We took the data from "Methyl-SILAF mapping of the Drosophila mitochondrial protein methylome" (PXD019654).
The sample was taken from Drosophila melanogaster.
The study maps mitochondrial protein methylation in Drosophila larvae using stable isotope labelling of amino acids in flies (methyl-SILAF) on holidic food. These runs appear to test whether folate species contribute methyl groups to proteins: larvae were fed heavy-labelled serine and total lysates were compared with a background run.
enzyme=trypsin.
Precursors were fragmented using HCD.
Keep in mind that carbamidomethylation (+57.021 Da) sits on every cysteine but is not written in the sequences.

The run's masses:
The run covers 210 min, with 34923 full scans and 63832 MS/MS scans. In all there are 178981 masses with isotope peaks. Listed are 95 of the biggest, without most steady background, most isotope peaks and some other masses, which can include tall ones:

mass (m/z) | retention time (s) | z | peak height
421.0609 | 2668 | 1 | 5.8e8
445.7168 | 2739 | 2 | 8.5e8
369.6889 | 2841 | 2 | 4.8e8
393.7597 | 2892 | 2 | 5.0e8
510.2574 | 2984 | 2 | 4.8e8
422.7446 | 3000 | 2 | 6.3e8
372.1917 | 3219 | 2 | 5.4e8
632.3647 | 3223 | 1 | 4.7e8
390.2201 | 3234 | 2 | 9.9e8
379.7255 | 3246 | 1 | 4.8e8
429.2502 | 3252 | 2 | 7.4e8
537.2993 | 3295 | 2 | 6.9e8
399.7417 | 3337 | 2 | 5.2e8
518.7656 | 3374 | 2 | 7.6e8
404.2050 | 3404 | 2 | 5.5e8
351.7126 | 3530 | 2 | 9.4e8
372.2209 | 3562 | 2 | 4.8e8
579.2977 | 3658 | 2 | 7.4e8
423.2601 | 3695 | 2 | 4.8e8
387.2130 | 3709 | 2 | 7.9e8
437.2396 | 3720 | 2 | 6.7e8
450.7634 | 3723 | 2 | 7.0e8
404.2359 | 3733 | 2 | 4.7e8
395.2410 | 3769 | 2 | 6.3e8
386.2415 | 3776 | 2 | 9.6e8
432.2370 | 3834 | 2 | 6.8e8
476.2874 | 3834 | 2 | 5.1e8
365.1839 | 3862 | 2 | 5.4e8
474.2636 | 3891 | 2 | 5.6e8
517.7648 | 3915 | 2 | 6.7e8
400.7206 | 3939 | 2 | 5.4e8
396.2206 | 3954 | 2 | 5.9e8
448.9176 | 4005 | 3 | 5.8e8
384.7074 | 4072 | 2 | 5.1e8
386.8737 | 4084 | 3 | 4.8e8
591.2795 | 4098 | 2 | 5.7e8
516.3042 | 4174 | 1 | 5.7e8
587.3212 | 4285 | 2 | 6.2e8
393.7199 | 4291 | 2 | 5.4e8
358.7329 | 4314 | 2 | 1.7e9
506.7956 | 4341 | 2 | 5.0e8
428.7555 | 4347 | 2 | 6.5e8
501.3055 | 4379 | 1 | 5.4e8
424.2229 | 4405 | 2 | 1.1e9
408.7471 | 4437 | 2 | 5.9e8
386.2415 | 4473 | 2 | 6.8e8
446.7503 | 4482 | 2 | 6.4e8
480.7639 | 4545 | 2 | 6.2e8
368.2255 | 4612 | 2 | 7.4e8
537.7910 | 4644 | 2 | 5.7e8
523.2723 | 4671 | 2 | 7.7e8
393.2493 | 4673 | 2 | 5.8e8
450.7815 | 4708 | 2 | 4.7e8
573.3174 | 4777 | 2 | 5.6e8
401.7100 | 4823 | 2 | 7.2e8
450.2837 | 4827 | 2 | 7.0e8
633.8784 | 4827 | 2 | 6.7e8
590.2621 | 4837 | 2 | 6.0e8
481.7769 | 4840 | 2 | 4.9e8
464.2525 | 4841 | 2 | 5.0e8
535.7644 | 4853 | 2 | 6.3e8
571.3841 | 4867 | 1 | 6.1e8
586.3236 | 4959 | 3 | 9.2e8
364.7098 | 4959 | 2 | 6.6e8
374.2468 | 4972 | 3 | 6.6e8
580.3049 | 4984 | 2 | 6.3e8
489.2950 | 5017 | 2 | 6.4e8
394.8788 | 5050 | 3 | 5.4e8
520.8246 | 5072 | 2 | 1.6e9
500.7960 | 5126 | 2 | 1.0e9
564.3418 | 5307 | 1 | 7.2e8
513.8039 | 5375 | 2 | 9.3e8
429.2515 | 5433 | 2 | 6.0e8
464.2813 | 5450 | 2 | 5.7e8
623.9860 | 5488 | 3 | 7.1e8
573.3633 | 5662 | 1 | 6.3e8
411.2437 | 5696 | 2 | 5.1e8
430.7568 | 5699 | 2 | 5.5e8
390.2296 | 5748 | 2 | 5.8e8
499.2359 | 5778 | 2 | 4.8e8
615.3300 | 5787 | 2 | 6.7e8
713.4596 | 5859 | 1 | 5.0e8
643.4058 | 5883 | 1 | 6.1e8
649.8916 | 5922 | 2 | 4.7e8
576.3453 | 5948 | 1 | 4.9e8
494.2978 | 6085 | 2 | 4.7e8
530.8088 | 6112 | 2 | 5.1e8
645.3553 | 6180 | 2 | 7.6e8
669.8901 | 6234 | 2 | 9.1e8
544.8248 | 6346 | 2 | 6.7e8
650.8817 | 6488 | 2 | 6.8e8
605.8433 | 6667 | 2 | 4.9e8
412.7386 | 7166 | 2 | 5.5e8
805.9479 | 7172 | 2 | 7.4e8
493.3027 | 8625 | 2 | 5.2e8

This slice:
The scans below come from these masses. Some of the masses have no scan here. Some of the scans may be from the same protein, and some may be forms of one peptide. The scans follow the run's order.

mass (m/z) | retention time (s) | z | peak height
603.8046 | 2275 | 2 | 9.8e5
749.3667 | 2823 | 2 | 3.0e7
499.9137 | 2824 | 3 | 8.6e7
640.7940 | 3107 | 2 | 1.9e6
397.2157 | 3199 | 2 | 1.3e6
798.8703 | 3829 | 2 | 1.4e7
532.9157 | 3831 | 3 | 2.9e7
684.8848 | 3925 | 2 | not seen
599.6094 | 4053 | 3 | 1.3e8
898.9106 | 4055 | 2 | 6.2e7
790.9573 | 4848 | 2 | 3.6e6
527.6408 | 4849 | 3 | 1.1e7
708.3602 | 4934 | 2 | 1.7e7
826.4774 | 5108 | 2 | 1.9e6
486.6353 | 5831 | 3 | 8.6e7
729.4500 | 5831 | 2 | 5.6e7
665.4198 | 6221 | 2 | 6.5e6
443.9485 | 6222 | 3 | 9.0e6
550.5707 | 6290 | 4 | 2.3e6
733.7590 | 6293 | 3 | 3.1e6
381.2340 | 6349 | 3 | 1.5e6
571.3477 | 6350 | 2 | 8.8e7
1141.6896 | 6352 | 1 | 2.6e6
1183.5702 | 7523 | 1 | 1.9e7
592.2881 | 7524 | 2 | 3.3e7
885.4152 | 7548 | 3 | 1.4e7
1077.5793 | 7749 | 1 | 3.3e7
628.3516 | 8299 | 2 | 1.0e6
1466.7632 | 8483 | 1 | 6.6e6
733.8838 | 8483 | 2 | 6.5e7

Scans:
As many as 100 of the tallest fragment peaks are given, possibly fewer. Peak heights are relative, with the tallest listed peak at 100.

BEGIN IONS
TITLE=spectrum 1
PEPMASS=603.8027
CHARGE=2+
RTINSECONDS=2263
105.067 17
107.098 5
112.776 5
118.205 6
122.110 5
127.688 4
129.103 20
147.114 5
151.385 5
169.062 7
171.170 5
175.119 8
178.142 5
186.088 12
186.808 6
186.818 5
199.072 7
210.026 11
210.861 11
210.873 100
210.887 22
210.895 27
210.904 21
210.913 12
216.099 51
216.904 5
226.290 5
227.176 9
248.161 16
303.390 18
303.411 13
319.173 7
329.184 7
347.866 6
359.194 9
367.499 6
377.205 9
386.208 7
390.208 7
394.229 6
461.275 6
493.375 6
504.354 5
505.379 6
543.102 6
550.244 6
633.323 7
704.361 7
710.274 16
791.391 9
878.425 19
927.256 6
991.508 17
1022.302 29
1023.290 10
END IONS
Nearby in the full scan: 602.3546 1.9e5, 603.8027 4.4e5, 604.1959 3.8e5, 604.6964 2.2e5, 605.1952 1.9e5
Likeliest peptide: SQLSSAGDDKAK (0.99)
Source protein: ATP synthase F(1) complex subunit delta, mitochondrial (ATPsyndelta, Q9W2X6)
Assignments: 129.103 = y1-H2O; 147.114 = y1; 199.072 = b2-NH3; 216.099 = b2; 329.184 = b3; 359.194 = LSSA internal; 461.275 = y4; 633.323 = y6; 704.361 = y7; 791.391 = y8; 878.425 = y9; 991.508 = y10

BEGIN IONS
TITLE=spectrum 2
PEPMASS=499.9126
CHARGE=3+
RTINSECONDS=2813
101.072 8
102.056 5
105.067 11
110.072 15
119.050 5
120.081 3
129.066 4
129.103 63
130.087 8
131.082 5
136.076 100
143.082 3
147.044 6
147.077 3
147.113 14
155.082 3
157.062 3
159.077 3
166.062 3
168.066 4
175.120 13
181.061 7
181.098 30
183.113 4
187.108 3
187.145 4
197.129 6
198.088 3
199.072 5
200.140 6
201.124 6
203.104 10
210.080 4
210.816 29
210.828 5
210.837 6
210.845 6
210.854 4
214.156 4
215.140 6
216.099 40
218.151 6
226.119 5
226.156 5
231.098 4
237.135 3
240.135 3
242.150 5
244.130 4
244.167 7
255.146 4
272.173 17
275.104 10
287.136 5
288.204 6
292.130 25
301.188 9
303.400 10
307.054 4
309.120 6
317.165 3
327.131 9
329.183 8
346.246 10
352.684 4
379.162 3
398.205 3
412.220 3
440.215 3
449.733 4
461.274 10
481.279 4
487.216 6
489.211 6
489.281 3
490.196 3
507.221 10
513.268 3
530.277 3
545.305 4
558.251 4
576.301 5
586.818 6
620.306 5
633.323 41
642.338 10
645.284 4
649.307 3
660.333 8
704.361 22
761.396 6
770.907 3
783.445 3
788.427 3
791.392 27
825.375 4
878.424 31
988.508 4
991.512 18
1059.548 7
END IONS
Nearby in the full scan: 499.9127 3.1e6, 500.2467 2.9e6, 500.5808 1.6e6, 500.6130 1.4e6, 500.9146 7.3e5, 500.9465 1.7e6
Compared with scan 1, the neutral mass is about 291.13 Da heavier. Shared peaks include scan 1's y1, y4, y6, y7, y8, y9 and y10. Moved by the same mass: that scan's b2 to 507.221 (b4 here), b3 to 620.306 (b5 here).
Likeliest peptide: YQSQLSSAGDDKAK (0.99)
Source protein: ATP synthase F(1) complex subunit delta, mitochondrial (ATPsyndelta, Q9W2X6)
Assignments: 101.072 = imm Q; 129.103 = y1-H2O; 130.087 = y1-NH3; 136.076 = imm Y; 147.113 = y1; 198.088 = SAG-H2O internal; 201.124 = y2-NH3; 216.099 = SAG internal; 218.151 = y2; 275.104 = b2-NH3; 292.130 = b2; 317.165 = y6(2+); 329.183 = SQL internal; 346.246 = y3; 352.684 = y7(2+); 379.162 = b3; 461.274 = y4; 489.211 = b4-H2O; 490.196 = b4-NH3; 507.221 = b4; 576.301 = y5; 620.306 = b5; 633.323 = y6; 704.361 = y7; 791.392 = y8; 878.424 = y9; 991.512 = y10
Probably co-isolated: AKQLAAEKDQEIR, charge 3, m/z 500.61; its peaks: 175.120 = y1; 200.140 = b2; 288.204 = y2; 545.305 = y4; 660.333 = y5; 788.427 = y6; 988.508 = y8; 1059.548 = y9

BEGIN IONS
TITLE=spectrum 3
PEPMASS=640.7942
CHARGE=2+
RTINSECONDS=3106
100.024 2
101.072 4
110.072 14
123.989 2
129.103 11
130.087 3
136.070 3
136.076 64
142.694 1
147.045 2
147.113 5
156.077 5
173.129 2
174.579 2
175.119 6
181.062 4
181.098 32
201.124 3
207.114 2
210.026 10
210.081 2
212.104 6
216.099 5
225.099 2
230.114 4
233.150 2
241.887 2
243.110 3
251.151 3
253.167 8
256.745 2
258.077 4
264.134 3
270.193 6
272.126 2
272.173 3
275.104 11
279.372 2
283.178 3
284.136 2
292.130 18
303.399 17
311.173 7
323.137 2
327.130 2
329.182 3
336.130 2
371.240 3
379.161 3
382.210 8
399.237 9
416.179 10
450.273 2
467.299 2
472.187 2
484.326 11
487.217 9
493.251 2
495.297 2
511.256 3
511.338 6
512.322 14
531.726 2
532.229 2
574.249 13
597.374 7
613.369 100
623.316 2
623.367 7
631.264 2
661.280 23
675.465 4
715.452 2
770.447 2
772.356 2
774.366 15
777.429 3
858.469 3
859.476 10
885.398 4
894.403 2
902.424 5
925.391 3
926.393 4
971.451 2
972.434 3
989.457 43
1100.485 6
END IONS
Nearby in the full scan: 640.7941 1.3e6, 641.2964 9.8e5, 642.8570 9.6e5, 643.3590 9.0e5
Likeliest peptide: YQSQLSSAGD(-18.01)DK (0.45); else YQSQLSSAGDD(-18.01)K (0.45)
The site of the modification is ambiguous.
Source protein: ATP synthase F(1) complex subunit delta, mitochondrial (ATPsyndelta, Q9W2X6)
Assignments (best match): 101.072 = imm Q; 129.103 = y1-H2O; 130.087 = y1-NH3; 136.076 = imm Y; 147.113 = y1; 216.099 = SAG internal; 264.134 = a2; 275.104 = b2-NH3; 292.130 = b2; 311.173 = SQL-H2O internal; 329.182 = SQL internal; 379.161 = b3; 416.179 = y4; 487.217 = y5; 574.249 = y6; 661.280 = y7; 774.366 = y8; 885.398 = y9-NH3; 902.424 = y9; 971.451 = y10-H2O; 972.434 = y10-NH3; 989.457 = y10; 1100.485 = y11-NH3

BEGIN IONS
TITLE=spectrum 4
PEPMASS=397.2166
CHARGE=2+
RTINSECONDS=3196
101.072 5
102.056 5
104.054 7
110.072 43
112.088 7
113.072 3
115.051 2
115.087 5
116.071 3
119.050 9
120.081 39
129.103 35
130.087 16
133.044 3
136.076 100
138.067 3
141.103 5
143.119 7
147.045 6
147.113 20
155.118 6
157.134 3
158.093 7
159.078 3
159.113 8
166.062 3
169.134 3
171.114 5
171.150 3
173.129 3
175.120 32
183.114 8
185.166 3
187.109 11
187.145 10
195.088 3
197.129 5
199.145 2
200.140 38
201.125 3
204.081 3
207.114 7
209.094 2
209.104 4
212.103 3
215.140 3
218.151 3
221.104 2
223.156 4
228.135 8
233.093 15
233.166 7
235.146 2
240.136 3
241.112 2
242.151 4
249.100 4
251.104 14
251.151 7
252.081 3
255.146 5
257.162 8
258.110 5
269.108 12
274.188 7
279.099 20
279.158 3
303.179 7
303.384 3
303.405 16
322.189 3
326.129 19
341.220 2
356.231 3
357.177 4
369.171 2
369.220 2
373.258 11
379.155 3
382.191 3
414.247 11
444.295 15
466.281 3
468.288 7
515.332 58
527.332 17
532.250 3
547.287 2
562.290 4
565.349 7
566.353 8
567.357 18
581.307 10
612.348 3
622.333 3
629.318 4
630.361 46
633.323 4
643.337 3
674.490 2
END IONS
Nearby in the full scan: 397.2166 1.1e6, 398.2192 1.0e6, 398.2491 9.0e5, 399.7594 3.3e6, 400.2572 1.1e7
Likeliest peptide: YDAAVVR (0.99)
Source protein: ATP synthase F(1) complex subunit delta, mitochondrial (ATPsyndelta, Q9W2X6)
Assignments: 112.088 = imm R-NH3; 136.076 = imm Y; 158.093 = y1-NH3; 175.120 = y1; 242.151 = AAV internal; 251.104 = a2; 257.162 = y2-NH3; 258.110 = DAA internal; 274.188 = y2; 279.099 = b2; 341.220 = AAVV internal; 356.231 = y3-NH3; 357.177 = DAAV internal; 373.258 = y3; 444.295 = y4; 515.332 = y5; 612.348 = y6-H2O; 630.361 = y6

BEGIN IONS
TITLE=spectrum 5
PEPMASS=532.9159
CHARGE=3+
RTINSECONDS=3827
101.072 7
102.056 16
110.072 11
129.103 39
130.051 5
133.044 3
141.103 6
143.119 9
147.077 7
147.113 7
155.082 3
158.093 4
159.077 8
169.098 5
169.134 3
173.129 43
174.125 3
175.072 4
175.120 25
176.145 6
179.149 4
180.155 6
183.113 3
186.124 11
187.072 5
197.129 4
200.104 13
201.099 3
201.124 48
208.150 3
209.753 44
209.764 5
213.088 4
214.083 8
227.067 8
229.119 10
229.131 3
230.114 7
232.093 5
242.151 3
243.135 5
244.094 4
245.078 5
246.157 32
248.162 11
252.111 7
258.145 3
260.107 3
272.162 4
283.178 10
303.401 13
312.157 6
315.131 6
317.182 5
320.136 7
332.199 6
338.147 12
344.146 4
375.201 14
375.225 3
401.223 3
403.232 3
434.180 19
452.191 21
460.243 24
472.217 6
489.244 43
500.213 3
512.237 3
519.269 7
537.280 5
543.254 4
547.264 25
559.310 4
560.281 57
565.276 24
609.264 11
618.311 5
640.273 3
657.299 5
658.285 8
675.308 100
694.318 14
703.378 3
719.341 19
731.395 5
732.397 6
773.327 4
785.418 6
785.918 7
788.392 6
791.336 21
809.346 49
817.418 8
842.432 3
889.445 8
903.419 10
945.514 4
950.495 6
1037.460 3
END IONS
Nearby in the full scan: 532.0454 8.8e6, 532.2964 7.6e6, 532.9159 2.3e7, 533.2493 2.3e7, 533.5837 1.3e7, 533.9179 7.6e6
Likeliest peptide: EAHNIEDIDANEAR (0.99)
Source protein: ATP synthase F(1) complex subunit delta, mitochondrial (ATPsyndelta, Q9W2X6)
Assignments: 102.056 = a1; 110.072 = imm H; 158.093 = y1-NH3; 159.077 = DA-CO internal; 175.120 = y1; 187.072 = DA internal; 201.124 = DI-CO internal; 227.067 = ED-H2O internal; 229.119 = DI internal; 229.131 = y2-NH3; 243.135 = IE internal; 244.094 = NE internal; 245.078 = ED internal; 246.157 = y2; 252.111 = HN internal; 315.131 = ANE internal; 320.136 = b3-H2O; 338.147 = b3; 344.146 = DID internal; 375.201 = y3; 434.180 = b4-H2O; 452.191 = b4; 472.217 = y4-NH3; 489.244 = y4; 537.280 = a5; 543.254 = y5-NH3; 547.264 = b5-H2O; 560.281 = y5; 565.276 = b5; 657.299 = y6-H2O; 658.285 = y6-NH3; 675.308 = y6; 694.318 = b6; 788.392 = y7; 791.336 = b7-H2O; 809.346 = b7; 903.419 = y8; 1037.460 = b9

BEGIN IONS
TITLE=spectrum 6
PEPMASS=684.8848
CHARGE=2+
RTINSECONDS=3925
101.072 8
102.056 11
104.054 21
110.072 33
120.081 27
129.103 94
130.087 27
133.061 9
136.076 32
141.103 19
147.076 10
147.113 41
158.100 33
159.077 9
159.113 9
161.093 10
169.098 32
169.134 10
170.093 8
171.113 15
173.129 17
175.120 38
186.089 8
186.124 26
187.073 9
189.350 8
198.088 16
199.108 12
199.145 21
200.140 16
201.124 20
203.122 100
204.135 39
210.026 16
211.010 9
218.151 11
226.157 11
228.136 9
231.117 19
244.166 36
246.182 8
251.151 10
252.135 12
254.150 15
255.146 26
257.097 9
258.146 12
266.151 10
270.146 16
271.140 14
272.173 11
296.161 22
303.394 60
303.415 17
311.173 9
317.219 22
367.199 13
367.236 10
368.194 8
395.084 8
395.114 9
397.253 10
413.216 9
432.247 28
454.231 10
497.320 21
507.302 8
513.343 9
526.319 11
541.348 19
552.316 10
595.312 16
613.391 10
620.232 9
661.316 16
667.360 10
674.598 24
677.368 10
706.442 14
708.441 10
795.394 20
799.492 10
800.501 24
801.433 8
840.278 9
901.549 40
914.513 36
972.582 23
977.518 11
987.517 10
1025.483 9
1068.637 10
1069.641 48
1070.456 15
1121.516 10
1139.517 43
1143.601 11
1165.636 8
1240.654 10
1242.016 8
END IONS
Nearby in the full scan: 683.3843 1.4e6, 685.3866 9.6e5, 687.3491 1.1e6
Likeliest peptide: KPGVVQVVENDGK (0.60)
Source protein: ATP synthase F(1) complex subunit delta, mitochondrial (ATPsyndelta, Q9W2X6), if the peptide is right
Assignments: 101.072 = imm Q; 102.056 = imm E; 129.103 = y1-H2O; 130.087 = y1-NH3; 147.113 = y1; 186.124 = y2-H2O; 204.135 = y2; 226.157 = b2; 266.151 = b3-NH3; 661.316 = y6; 708.441 = b7; 987.517 = y9; 1143.601 = y11; 1165.636 = b11; 1240.654 = y12

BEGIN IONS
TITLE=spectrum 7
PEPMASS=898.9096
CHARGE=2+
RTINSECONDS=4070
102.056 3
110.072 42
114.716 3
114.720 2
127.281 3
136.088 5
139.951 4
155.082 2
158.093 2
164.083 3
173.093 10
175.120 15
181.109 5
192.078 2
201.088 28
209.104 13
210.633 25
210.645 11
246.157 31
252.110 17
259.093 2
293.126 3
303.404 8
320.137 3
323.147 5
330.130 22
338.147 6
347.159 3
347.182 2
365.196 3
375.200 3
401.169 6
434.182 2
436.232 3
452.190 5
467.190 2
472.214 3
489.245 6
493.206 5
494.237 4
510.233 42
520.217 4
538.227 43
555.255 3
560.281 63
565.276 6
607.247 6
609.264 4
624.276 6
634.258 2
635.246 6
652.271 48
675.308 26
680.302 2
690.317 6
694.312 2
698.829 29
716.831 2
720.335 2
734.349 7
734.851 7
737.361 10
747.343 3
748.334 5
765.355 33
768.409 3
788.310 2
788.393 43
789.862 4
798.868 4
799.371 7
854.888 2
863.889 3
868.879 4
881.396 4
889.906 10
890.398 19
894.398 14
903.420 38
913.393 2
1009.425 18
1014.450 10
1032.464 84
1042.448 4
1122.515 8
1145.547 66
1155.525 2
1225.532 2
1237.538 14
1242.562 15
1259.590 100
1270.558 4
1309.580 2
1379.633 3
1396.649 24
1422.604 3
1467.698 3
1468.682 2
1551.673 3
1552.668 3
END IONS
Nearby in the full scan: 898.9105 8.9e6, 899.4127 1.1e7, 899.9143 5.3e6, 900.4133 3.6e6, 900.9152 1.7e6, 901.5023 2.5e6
Compared with scan 5, this peptide measures about 200.08 Da heavier. Shared peaks include that scan's y1, y2, y3, y4, y5, y6, y7 and y8. Moved by the same mass: scan 5's b3 to 538.227 (b5 here), b4 to 652.271 (b6 here), b5 to 765.355 (b7 here), b6 to 894.398 (b8 here), b7 to 1009.425 (b9 here).
Likeliest peptide: AEEAHNIEDIDANEAR (0.99)
Source protein: ATP synthase F(1) complex subunit delta, mitochondrial (ATPsyndelta, Q9W2X6)
Assignments: 102.056 = imm E; 110.072 = imm H; 158.093 = y1-NH3; 173.093 = a2; 175.120 = y1; 181.109 = AH-CO internal; 201.088 = b2; 209.104 = AH internal; 246.157 = y2; 252.110 = HN internal; 259.093 = EE internal; 320.137 = EAH-H2O internal; 323.147 = AHN internal; 330.130 = b3; 338.147 = EAH internal; 365.196 = HNI internal; 375.200 = y3; 401.169 = b4; 436.232 = AHNI internal; 452.190 = EAHN internal; 467.190 = EEAH internal; 472.214 = y4-NH3; 489.245 = y4; 494.237 = HNIE internal; 510.233 = a5; 520.217 = b5-H2O; 538.227 = b5; 560.281 = y5; 624.276 = a6; 634.258 = b6-H2O; 635.246 = b6-NH3; 652.271 = b6; 675.308 = y6; 690.317 = y12-NH3(2+); 698.829 = y12(2+); 734.349 = y13(2+); 734.851 = y13(2+) isotope; 737.361 = a7; 747.343 = b7-H2O; 748.334 = b7-NH3; 765.355 = b7; 788.393 = y7; 789.862 = y14-H2O(2+); 798.868 = y14(2+); 799.371 = y14(2+) isotope; 889.906 = p-H2O(2+); 890.398 = p-NH3(2+); 894.398 = b8; 903.420 = y8; 1009.425 = b9; 1014.450 = y9-H2O; 1032.464 = y9; 1122.515 = b10; 1145.547 = y10; 1237.538 = b11; 1242.562 = y11-NH3; 1259.590 = y11; 1379.633 = y12-NH3; 1396.649 = y12; 1467.698 = y13; 1551.673 = b14; 1552.668 = b14 isotope

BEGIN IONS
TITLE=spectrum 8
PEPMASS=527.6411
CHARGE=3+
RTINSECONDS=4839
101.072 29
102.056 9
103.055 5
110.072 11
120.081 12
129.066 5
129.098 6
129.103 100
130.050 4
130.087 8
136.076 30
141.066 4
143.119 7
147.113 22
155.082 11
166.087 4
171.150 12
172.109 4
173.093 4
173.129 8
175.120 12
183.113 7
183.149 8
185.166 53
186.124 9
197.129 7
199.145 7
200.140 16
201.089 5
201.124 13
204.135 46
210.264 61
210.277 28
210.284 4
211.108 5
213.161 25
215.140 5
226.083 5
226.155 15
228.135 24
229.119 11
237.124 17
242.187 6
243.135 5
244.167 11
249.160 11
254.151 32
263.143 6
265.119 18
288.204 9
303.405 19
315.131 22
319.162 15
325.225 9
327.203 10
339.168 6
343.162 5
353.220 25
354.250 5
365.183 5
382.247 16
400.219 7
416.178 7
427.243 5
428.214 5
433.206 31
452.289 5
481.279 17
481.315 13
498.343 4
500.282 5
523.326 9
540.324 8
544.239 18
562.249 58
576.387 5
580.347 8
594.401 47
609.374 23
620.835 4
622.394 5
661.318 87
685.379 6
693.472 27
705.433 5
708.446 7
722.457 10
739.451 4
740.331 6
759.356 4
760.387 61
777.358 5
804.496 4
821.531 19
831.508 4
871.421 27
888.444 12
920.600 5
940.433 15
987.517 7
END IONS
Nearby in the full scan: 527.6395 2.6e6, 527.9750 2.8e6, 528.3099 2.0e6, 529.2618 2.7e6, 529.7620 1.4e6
Likeliest peptide: VLKPGVVQVVENDGK (0.99)
Source protein: ATP synthase F(1) complex subunit delta, mitochondrial (ATPsyndelta, Q9W2X6)
Assignments: 101.072 = imm Q; 102.056 = imm E; 129.103 = y1-H2O; 130.087 = y1-NH3; 147.113 = y1; 185.166 = a2; 186.124 = y2-H2O; 204.135 = y2; 213.161 = b2; 254.151 = PGV internal; 319.162 = y3; 327.203 = VVQ internal; 343.162 = VEN internal; 353.220 = PGVV internal; 382.247 = KPGV internal; 416.178 = y4-NH3; 433.206 = y4; 452.289 = b9-NH3(2+); 481.279 = PGVVQ internal; 544.239 = y5-H2O; 562.249 = y5; 576.387 = b6-H2O; 580.347 = PGVVQV internal; 594.401 = b6; 620.835 = y12(2+); 661.318 = y6; 693.472 = b7; 760.387 = y7; 804.496 = b8-NH3; 821.531 = b8; 871.421 = y8-NH3; 888.444 = y8; 920.600 = b9; 987.517 = y9

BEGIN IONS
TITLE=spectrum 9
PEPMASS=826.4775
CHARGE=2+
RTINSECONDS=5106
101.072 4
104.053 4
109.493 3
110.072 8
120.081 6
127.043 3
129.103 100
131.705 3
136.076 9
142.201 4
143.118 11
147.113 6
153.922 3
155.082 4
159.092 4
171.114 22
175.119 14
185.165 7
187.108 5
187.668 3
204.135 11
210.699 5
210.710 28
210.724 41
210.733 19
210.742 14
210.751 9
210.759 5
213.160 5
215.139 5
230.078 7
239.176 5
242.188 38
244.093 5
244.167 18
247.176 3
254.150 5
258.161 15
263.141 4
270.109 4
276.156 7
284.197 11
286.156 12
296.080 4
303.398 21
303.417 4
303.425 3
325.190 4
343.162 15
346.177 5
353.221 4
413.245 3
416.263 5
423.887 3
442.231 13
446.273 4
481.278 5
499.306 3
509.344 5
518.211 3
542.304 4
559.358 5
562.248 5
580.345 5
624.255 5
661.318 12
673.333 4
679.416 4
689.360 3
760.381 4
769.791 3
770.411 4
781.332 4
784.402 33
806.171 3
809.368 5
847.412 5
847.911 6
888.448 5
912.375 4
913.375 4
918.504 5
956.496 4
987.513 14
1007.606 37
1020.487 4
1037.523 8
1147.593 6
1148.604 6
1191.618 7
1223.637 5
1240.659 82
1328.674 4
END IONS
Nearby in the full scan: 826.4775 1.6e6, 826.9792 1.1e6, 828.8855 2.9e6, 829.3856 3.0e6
Against scan 8, this peptide measures about 71.04 Da heavier. The peaks in common include that scan's y1, y2, y5, y6, y7, y8 and y9. Moved by the same mass: that scan's b2 to 284.197 (b3 here).
Likeliest peptide: AVLKPGVVQVVENDGK (0.99)
Source protein: ATP synthase F(1) complex subunit delta, mitochondrial (ATPsyndelta, Q9W2X6)
Assignments: 101.072 = imm Q; 129.103 = y1-H2O; 143.118 = a2; 147.113 = y1; 171.114 = b2; 187.108 = y2-NH3; 204.135 = y2; 254.150 = PGV internal; 284.197 = b3; 343.162 = VEN internal; 353.221 = PGVV internal; 442.231 = VVEN internal; 481.278 = PGVVQ internal; 509.344 = b5; 562.248 = y5; 580.345 = PGVVQV internal; 661.318 = y6; 760.381 = y7; 888.448 = y8; 987.513 = y9; 1223.637 = y12-NH3; 1240.659 = y12

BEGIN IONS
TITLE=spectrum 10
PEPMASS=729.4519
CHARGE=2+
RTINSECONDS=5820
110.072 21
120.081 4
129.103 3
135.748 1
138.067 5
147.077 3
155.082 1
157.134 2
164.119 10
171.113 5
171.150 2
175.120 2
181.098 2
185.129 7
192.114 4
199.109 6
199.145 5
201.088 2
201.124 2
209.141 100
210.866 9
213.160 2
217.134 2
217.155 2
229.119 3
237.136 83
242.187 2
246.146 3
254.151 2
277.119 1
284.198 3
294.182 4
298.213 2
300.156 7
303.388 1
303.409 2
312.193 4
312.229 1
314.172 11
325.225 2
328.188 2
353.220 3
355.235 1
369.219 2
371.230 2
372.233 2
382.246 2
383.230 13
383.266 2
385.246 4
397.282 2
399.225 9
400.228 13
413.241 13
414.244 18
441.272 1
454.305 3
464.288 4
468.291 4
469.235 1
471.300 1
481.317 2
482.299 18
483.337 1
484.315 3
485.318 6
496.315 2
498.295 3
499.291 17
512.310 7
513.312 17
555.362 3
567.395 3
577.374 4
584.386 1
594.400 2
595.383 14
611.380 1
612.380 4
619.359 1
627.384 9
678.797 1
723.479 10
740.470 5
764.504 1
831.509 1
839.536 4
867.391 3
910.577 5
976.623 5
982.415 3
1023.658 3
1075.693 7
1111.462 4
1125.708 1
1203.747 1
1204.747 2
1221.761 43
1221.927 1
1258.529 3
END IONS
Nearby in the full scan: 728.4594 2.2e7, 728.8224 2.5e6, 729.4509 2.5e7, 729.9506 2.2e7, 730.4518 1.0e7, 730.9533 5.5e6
Likeliest peptide: HVPTLAVLKPGVVQ (0.99)
Source protein: ATP synthase F(1) complex subunit delta, mitochondrial (ATPsyndelta, Q9W2X6)
Assignments: 110.072 = imm H; 147.077 = y1; 155.082 = PG internal; 157.134 = LA-CO internal; 171.113 = AV internal; 171.150 = VV-CO internal; 181.098 = PT-H2O internal; 185.129 = LA internal; 199.109 = PT internal; 199.145 = VV internal; 209.141 = a2; 213.160 = VL internal; 229.119 = y2-NH3; 237.136 = b2; 242.187 = LK internal; 246.146 = y2; 254.151 = PGV internal; 284.198 = LAV internal; 294.182 = PTL-H2O internal; 312.193 = PTL internal; 328.188 = y3-NH3; 353.220 = PGVV internal; 382.246 = KPGV internal; 383.230 = PTLA internal; 385.246 = TLAV internal; 397.282 = LAVL internal; 471.300 = b9-H2O(2+); 482.299 = PTLAV internal; 499.291 = y5; 595.383 = PTLAVL internal; 611.380 = y12(2+); 619.359 = b6; 627.384 = y6; 740.470 = y7; 831.509 = b8; 839.536 = y8; 910.577 = y9; 1023.658 = y10; 1203.747 = y12-H2O; 1204.747 = y12-H2O isotope; 1221.761 = y12

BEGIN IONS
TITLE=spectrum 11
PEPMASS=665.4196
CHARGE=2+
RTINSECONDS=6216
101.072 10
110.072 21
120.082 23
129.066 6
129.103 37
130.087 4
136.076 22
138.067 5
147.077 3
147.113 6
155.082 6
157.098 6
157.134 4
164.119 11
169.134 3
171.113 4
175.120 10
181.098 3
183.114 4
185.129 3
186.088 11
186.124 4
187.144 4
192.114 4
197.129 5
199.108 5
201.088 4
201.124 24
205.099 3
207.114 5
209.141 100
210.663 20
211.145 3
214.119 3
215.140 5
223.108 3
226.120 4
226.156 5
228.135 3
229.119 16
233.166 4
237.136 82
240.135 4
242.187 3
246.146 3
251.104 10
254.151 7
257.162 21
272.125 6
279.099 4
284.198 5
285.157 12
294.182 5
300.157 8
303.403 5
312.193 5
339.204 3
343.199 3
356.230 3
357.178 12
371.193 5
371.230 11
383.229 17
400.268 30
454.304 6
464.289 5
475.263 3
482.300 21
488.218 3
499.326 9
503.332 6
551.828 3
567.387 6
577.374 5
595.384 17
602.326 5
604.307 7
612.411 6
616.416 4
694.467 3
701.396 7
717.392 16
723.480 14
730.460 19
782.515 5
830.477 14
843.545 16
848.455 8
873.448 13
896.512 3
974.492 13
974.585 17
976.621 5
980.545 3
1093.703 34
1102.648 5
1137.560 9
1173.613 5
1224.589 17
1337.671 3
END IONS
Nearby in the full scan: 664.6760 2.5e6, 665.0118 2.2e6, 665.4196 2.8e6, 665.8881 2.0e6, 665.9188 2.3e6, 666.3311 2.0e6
Against scan 10, this peptide measures about 128.06 Da lighter. The peaks in common include that scan's b2. Shifted by that mass: that scan's y5 to 371.230 (y4 here), y6 to 499.326 (y5 here), y7 to 612.411 (y6 here), y9 to 782.515 (y8 here), y12 to 1093.703 (y11 here).
Likeliest peptide: HVPTLAVLKPGVV (0.65)
Source protein: ATP synthase F(1) complex subunit delta, mitochondrial (ATPsyndelta, Q9W2X6), if the peptide is right
Assignments: 110.072 = imm H; 209.141 = a2; 237.136 = b2; 254.151 = PGV internal; 284.198 = LAV internal; 294.182 = PTL-H2O internal; 312.193 = PTL internal; 371.230 = y4; 383.229 = PTLA internal; 482.300 = y5-NH3; 499.326 = y5; 595.384 = y6-NH3; 612.411 = y6; 782.515 = y8; 1093.703 = y11

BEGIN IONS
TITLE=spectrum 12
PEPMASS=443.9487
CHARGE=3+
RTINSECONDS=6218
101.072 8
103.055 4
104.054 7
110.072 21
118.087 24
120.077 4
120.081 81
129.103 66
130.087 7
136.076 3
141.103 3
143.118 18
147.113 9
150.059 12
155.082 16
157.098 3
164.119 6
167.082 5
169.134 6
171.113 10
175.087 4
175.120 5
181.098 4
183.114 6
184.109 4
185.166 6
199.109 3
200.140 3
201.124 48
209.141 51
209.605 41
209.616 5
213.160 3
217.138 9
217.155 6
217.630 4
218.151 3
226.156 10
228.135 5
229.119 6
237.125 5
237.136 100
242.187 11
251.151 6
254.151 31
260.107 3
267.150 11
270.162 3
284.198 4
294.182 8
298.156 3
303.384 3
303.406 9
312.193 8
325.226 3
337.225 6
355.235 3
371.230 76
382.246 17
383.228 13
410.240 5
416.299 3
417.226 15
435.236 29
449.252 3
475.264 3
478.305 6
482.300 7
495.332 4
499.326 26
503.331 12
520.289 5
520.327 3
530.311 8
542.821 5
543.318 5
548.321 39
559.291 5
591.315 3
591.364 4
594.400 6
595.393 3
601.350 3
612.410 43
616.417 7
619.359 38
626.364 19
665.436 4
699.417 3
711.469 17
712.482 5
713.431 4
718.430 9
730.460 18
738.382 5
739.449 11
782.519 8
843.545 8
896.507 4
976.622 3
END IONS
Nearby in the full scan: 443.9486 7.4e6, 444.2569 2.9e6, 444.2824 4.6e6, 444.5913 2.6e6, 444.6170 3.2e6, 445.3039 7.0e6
Compared with scan 10, this peptide measures about 128.06 Da lighter. Recurring here: that scan's b2 and b6. Moved by the same mass: scan 10's y5 to 371.230 (y4 here), y6 to 499.326 (y5 here), y7 to 612.410 (y6 here), y9 to 782.519 (y8 here).
Likeliest peptide: HVPTLAVLKPGVV (0.99)
Source protein: ATP synthase F(1) complex subunit delta, mitochondrial (ATPsyndelta, Q9W2X6)
Assignments: 110.072 = imm H; 118.087 = y1; 129.103 = GV-CO internal; 143.118 = AV-CO internal; 155.082 = PG internal; 157.098 = GV internal; 171.113 = AV internal; 181.098 = PT-H2O internal; 185.166 = VL-CO internal; 199.109 = PT internal; 209.141 = a2; 213.160 = VL internal; 217.155 = y2; 226.156 = KP internal; 237.136 = b2; 242.187 = LK internal; 254.151 = PGV internal; 284.198 = LAV internal; 294.182 = PTL-H2O internal; 312.193 = PTL internal; 371.230 = y4; 382.246 = KPGV internal; 383.228 = PTLA internal; 417.226 = b4-H2O; 435.236 = b4; 482.300 = y5-NH3; 499.326 = y5; 520.327 = a5; 530.311 = b5-H2O; 548.321 = b5; 591.364 = a6; 601.350 = b6-H2O; 612.410 = y6; 619.359 = b6; 718.430 = b7; 782.519 = y8

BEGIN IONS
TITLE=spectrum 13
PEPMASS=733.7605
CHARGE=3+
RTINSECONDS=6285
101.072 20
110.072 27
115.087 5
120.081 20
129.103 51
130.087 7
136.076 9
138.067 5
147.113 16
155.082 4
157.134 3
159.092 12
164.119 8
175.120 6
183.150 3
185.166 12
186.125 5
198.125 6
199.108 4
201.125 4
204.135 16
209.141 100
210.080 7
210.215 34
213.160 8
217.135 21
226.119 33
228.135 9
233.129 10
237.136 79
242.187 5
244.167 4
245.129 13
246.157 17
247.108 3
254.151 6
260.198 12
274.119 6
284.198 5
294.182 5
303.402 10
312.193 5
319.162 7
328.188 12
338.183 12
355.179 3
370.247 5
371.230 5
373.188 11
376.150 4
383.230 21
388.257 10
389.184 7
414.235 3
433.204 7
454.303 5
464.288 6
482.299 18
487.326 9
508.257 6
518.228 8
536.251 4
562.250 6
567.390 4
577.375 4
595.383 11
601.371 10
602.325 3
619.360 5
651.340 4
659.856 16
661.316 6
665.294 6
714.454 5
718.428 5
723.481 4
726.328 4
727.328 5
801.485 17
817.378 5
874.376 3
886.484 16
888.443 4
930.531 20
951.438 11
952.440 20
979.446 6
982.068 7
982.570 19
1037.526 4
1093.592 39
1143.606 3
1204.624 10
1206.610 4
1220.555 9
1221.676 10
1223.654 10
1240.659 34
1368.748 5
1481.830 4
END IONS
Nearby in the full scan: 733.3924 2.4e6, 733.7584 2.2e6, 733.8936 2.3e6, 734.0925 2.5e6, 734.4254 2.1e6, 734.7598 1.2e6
Compared with scan 9, the neutral mass is about 547.32 Da heavier. Recurring here: that scan's y1, y2, y5, y6, y8 and y12. Shifted by that mass: scan 9's b2 to 718.428 (b7 here).
Likeliest peptide: HVPTLAVLKPGVVQVVENDGK (0.99)
Source protein: ATP synthase F(1) complex subunit delta, mitochondrial (ATPsyndelta, Q9W2X6)
Assignments: 101.072 = imm Q; 110.072 = imm H; 129.103 = y1-H2O; 130.087 = y1-NH3; 147.113 = y1; 186.125 = y2-H2O; 204.135 = y2; 209.141 = a2; 237.136 = b2; 254.151 = PGV internal; 284.198 = LAV internal; 294.182 = PTL-H2O internal; 312.193 = PTL internal; 319.162 = y3; 328.188 = VVE internal; 383.230 = PTLA internal; 433.204 = y4; 482.299 = PTLAV internal; 562.250 = y5; 595.383 = PTLAVL internal; 619.360 = b6; 661.316 = y6; 718.428 = b7; 888.443 = y8; 982.068 = y19(2+); 1143.606 = y11; 1240.659 = y12; 1368.748 = y13; 1481.830 = y14
Probably co-isolated: FPQYESLNVQIK, charge 2, m/z 733.39; its peaks: 245.129 = b2; 260.198 = y2; 373.188 = b3; 388.257 = y3; 487.326 = y4; 536.251 = b4; 601.371 = y5; 665.294 = b5; 714.454 = y6; 801.485 = y7; 930.531 = y8; 1093.592 = y9

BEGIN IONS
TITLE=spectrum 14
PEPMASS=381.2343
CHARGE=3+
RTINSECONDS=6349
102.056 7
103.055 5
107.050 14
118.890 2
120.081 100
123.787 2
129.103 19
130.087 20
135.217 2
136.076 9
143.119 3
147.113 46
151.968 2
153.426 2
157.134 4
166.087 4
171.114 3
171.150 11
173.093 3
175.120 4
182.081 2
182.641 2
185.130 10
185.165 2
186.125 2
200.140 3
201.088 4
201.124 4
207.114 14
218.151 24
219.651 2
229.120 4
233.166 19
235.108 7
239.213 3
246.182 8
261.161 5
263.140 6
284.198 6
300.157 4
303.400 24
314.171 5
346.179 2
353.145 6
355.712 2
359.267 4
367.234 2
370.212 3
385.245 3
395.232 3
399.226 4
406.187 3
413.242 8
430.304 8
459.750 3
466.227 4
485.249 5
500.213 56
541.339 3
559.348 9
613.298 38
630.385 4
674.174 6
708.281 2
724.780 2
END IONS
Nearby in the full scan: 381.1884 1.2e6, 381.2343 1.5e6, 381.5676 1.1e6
Likeliest peptide: IAVEVAEALVK (0.99)
Source protein: ATP synthase F(1) complex subunit delta, mitochondrial (ATPsyndelta, Q9W2X6)
Assignments: 102.056 = imm E; 129.103 = y1-H2O; 130.087 = y1-NH3; 147.113 = y1; 157.134 = a2; 185.130 = b2; 246.182 = y2; 284.198 = b3; 300.157 = AVE internal; 314.171 = EAL internal; 359.267 = y3; 385.245 = a4; 395.232 = b4-H2O; 399.226 = AVEV internal; 413.242 = b4; 430.304 = y4; 541.339 = y5-H2O; 559.348 = y5; 630.385 = y6

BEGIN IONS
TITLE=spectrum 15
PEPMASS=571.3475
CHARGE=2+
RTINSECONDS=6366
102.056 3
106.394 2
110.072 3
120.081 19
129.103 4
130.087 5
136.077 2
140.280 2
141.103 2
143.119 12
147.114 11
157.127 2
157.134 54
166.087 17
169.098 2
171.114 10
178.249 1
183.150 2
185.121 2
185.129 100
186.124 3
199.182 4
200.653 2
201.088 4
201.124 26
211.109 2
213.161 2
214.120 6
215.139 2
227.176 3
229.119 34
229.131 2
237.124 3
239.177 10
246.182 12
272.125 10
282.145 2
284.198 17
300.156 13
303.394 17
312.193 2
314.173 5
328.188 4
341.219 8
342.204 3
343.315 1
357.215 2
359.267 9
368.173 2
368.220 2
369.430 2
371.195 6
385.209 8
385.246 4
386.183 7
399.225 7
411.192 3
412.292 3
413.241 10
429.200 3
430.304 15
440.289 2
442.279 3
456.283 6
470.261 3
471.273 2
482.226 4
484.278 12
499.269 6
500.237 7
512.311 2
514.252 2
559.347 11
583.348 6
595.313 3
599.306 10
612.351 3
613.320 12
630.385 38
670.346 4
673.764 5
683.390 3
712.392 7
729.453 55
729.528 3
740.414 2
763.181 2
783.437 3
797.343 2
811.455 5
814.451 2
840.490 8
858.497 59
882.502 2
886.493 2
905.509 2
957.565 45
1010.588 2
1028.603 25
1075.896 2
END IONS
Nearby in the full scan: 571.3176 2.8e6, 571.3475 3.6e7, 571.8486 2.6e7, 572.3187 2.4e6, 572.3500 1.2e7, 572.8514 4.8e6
The same neutral mass as scan 14, in a different charge state and at about the same time. The peaks in common include scan 14's b3, b4, y1, y2, y3, y4, y5 and y6.
Likeliest peptide: IAVEVAEALVK (0.99)
Source protein: ATP synthase F(1) complex subunit delta, mitochondrial (ATPsyndelta, Q9W2X6)
Assignments: 102.056 = imm E; 129.103 = y1-H2O; 130.087 = y1-NH3; 143.119 = AV-CO internal; 147.114 = y1; 157.134 = a2; 171.114 = AV internal; 185.129 = b2; 201.088 = AE internal; 201.124 = VE-CO internal; 211.109 = VE-H2O internal; 213.161 = LV internal; 229.119 = VE internal; 246.182 = y2; 272.125 = AEA internal; 282.145 = AVE-H2O internal; 284.198 = b3; 300.156 = AVE internal; 314.173 = EAL internal; 328.188 = VEV internal; 359.267 = y3; 371.195 = VAEA internal; 385.209 = AEAL internal; 385.246 = a4; 399.225 = AVEV internal; 412.292 = y4-H2O; 413.241 = b4; 429.200 = EVAE internal; 430.304 = y4; 512.311 = b5; 559.347 = y5; 583.348 = b6; 630.385 = y6; 712.392 = b7; 729.453 = y7; 840.490 = y8-H2O; 858.497 = y8; 957.565 = y9; 1010.588 = y10-H2O; 1028.603 = y10

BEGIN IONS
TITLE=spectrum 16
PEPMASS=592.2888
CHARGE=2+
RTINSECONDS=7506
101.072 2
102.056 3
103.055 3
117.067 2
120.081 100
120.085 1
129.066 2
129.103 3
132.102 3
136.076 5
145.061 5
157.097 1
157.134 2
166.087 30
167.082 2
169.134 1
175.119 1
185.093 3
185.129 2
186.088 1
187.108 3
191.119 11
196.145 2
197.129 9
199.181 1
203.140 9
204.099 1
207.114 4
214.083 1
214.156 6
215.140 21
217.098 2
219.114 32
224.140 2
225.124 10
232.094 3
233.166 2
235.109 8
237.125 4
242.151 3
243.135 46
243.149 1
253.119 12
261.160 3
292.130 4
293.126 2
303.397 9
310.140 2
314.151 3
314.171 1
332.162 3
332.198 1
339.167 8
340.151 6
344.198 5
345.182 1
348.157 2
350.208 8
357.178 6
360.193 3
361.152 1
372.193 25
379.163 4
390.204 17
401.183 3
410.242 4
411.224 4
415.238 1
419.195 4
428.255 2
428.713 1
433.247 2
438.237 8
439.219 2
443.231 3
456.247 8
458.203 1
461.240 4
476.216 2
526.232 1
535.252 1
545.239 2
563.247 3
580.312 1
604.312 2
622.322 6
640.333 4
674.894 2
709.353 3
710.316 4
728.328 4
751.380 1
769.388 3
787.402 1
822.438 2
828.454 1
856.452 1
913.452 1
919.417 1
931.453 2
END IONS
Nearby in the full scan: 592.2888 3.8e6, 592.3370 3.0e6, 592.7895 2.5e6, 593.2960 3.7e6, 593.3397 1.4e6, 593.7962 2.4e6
Likeliest peptide: QIDVPSFSGSF (0.99)
Source protein: ATP synthase F(1) complex subunit delta, mitochondrial (ATPsyndelta, Q9W2X6)
Assignments: 101.072 = a1; 117.067 = SG-CO internal; 120.081 = imm F; 145.061 = SG internal; 157.097 = PS-CO internal; 166.087 = y1; 167.082 = PS-H2O internal; 169.134 = VP-CO internal; 185.093 = PS internal; 197.129 = VP internal; 214.083 = SGS-H2O internal; 214.156 = a2; 224.140 = b2-H2O; 225.124 = b2-NH3; 232.094 = SGS internal; 235.109 = y2-H2O; 242.151 = b2; 253.119 = y2; 292.130 = y3-H2O; 310.140 = y3; 314.151 = PSF-H2O internal; 332.162 = PSF internal; 339.167 = b3-H2O; 340.151 = b3-NH3; 357.178 = b3; 379.163 = y4-H2O; 419.195 = PSFS internal; 428.255 = a4; 438.237 = b4-H2O; 439.219 = b4-NH3; 456.247 = b4; 476.216 = PSFSG internal; 526.232 = y5-H2O; 563.247 = PSFSGS internal; 622.322 = b6-H2O; 640.333 = b6; 710.316 = y7-H2O; 728.328 = y7; 769.388 = b7-H2O; 787.402 = b7; 913.452 = b9-H2O; 931.453 = b9

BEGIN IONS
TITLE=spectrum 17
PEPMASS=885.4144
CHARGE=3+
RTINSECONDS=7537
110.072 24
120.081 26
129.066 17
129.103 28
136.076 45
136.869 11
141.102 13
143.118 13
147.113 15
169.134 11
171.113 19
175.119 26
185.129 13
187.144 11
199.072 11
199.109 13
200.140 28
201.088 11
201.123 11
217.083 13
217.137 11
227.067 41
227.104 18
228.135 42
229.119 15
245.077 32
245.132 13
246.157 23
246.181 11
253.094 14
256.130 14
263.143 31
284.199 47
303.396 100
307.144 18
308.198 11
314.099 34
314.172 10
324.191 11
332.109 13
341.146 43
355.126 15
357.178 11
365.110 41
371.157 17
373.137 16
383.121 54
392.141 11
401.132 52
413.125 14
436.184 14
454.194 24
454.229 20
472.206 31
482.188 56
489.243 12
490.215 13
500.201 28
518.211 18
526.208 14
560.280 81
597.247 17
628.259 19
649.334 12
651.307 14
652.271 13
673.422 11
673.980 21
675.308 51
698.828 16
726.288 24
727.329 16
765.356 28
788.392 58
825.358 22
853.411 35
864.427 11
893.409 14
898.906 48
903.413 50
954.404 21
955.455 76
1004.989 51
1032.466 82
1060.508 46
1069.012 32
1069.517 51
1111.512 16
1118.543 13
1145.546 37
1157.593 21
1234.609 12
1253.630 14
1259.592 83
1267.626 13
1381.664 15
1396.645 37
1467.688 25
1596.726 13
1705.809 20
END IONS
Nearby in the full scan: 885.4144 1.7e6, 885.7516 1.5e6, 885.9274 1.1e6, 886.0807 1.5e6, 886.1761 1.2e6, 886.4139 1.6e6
Relative to scan 7, the neutral mass is about 857.42 Da heavier. The peaks in common include that scan's y7, y8, y9, y10, y11, y12, y12(2+) and y13.
Likeliest peptide: EDSSVQVLAEEAHNIEDIDANEAR (0.99)
Source protein: ATP synthase F(1) complex subunit delta, mitochondrial (ATPsyndelta, Q9W2X6)
Assignments: 110.072 = imm H; 175.119 = y1; 185.129 = LA internal; 200.140 = VQ-CO internal; 201.088 = AE internal; 201.123 = DI-CO internal; 217.083 = a2; 227.067 = b2-H2O; 228.135 = VQ internal; 229.119 = DI internal; 245.077 = b2; 246.157 = y2; 284.199 = VLA internal; 314.099 = b3-H2O; 314.172 = LAE internal; 332.109 = b3; 357.178 = NIE internal; 401.132 = b4-H2O; 472.206 = NIED internal; 489.243 = y4; 490.215 = a5; 500.201 = b5-H2O; 518.211 = b5; 560.280 = y5; 628.259 = b6-H2O; 675.308 = y6; 698.828 = y12(2+); 727.329 = b7-H2O; 788.392 = y7; 898.906 = y16(2+); 903.413 = y8; 955.455 = y17(2+); 1004.989 = y18(2+); 1032.466 = y9; 1060.508 = y19-NH3(2+); 1069.012 = y19(2+); 1069.517 = y19(2+) isotope; 1118.543 = y20(2+); 1145.546 = y10; 1259.592 = y11; 1396.645 = y12; 1467.688 = y13; 1596.726 = y14

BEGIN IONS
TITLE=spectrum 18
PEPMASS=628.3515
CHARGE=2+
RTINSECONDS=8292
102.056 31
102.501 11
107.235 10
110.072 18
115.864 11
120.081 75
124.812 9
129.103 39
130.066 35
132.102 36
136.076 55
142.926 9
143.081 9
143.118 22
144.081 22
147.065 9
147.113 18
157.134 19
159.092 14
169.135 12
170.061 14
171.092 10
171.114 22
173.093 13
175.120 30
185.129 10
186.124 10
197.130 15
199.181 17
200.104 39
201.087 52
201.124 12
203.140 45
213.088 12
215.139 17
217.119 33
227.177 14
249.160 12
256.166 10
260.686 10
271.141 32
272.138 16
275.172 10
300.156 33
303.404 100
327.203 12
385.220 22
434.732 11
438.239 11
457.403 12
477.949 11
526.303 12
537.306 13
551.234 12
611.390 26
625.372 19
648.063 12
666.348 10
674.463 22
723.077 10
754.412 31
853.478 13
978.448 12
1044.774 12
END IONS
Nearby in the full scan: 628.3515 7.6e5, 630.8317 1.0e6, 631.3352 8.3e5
Likeliest peptide: AQAAIAVEVAEAL (0.99)
Source protein: ATP synthase F(1) complex subunit delta, mitochondrial (ATPsyndelta, Q9W2X6)
Assignments: 102.056 = imm E; 132.102 = y1; 185.129 = y2-H2O; 200.104 = b2; 203.140 = y2; 271.141 = b3; 438.239 = b5-NH3; 526.303 = b6; 625.372 = b7; 754.412 = b8; 853.478 = b9

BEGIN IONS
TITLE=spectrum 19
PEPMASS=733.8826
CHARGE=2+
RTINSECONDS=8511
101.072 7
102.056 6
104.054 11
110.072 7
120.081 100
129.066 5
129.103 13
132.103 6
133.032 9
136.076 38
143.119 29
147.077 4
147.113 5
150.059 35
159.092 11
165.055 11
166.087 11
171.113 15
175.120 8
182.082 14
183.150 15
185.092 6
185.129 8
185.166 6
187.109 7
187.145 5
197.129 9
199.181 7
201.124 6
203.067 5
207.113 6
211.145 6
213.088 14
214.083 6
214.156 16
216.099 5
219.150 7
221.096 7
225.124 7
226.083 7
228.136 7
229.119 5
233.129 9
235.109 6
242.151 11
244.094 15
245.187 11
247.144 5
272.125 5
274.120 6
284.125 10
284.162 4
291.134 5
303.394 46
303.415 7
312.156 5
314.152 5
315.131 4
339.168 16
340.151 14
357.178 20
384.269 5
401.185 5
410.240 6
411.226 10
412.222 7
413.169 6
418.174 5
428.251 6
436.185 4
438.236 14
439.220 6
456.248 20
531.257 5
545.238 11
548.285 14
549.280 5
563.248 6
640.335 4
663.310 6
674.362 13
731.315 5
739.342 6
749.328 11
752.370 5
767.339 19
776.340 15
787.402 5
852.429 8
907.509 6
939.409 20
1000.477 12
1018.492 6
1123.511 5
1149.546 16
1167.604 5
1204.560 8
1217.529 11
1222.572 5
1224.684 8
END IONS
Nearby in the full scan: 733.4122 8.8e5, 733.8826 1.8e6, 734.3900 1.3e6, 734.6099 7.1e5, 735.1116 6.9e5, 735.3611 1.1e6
Compared with scan 16, the neutral mass is about 283.19 Da heavier. Recurring here: scan 16's b2, b3, b4, b6 and b7.
Likeliest peptide: QIDVPSFSGSFGIL (0.99)
Source protein: ATP synthase F(1) complex subunit delta, mitochondrial (ATPsyndelta, Q9W2X6)
Assignments: 101.072 = a1; 120.081 = imm F; 132.103 = y1; 214.156 = a2; 225.124 = b2-NH3; 242.151 = b2; 245.187 = y2; 284.162 = VPS internal; 312.156 = DVP internal; 339.168 = b3-H2O; 340.151 = b3-NH3; 357.178 = b3; 428.251 = a4; 438.236 = b4-H2O; 439.220 = b4-NH3; 456.248 = b4; 563.248 = PSFSGS internal; 640.335 = b6; 787.402 = b7; 1000.477 = b10-H2O; 1018.492 = b10; 1204.560 = b12-H2O; 1222.572 = b12

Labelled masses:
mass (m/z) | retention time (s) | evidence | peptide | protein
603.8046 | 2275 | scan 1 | SQLSSAGDDKAK | ATPsyndelta
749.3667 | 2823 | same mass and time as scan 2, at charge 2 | YQSQLSSAGDDKAK | ATPsyndelta
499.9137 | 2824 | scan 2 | YQSQLSSAGDDKAK | ATPsyndelta
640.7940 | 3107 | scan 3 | YQSQLSSAGD(-18.01)DK (site uncertain) | ATPsyndelta
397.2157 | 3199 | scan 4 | YDAAVVR | ATPsyndelta
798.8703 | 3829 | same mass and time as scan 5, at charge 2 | EAHNIEDIDANEAR | ATPsyndelta
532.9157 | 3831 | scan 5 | EAHNIEDIDANEAR | ATPsyndelta
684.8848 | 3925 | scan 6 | KPGVVQVVENDGK (uncertain) | ATPsyndelta, if the peptide is right
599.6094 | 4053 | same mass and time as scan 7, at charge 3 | AEEAHNIEDIDANEAR | ATPsyndelta
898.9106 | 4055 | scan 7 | AEEAHNIEDIDANEAR | ATPsyndelta
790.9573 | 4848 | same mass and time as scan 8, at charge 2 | VLKPGVVQVVENDGK | ATPsyndelta
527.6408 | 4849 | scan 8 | VLKPGVVQVVENDGK | ATPsyndelta
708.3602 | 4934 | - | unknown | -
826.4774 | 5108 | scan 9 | AVLKPGVVQVVENDGK | ATPsyndelta
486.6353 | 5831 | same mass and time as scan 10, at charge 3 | HVPTLAVLKPGVVQ | ATPsyndelta
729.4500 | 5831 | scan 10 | HVPTLAVLKPGVVQ | ATPsyndelta
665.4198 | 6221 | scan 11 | HVPTLAVLKPGVV (uncertain) | ATPsyndelta, if the peptide is right
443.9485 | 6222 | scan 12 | HVPTLAVLKPGVV | ATPsyndelta
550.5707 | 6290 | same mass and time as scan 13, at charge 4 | HVPTLAVLKPGVVQVVENDGK | ATPsyndelta
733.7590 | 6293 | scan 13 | HVPTLAVLKPGVVQVVENDGK | ATPsyndelta
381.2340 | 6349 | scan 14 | IAVEVAEALVK | ATPsyndelta
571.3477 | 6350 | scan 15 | IAVEVAEALVK | ATPsyndelta
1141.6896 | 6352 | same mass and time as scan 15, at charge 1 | IAVEVAEALVK | ATPsyndelta
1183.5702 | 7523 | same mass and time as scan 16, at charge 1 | QIDVPSFSGSF | ATPsyndelta
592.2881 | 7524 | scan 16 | QIDVPSFSGSF | ATPsyndelta
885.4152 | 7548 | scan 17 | EDSSVQVLAEEAHNIEDIDANEAR | ATPsyndelta
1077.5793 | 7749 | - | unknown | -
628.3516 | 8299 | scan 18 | AQAAIAVEVAEAL | ATPsyndelta
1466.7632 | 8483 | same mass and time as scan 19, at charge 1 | QIDVPSFSGSFGIL | ATPsyndelta
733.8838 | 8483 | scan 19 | QIDVPSFSGSFGIL | ATPsyndelta

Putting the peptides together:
- Scans 1, 2, 3, 4, 5, 7, 8, 9, 10, 12, 13, 14, 15, 16, 17, 18 and 19: 16 peptides of ATP synthase F(1) complex subunit delta, mitochondrial (ATPsyndelta, Q9W2X6). These scans cover residues 39-59, 62-82, 97-120 and 126-154 of its 157 residues. Scans 6 and 11 may belong here too.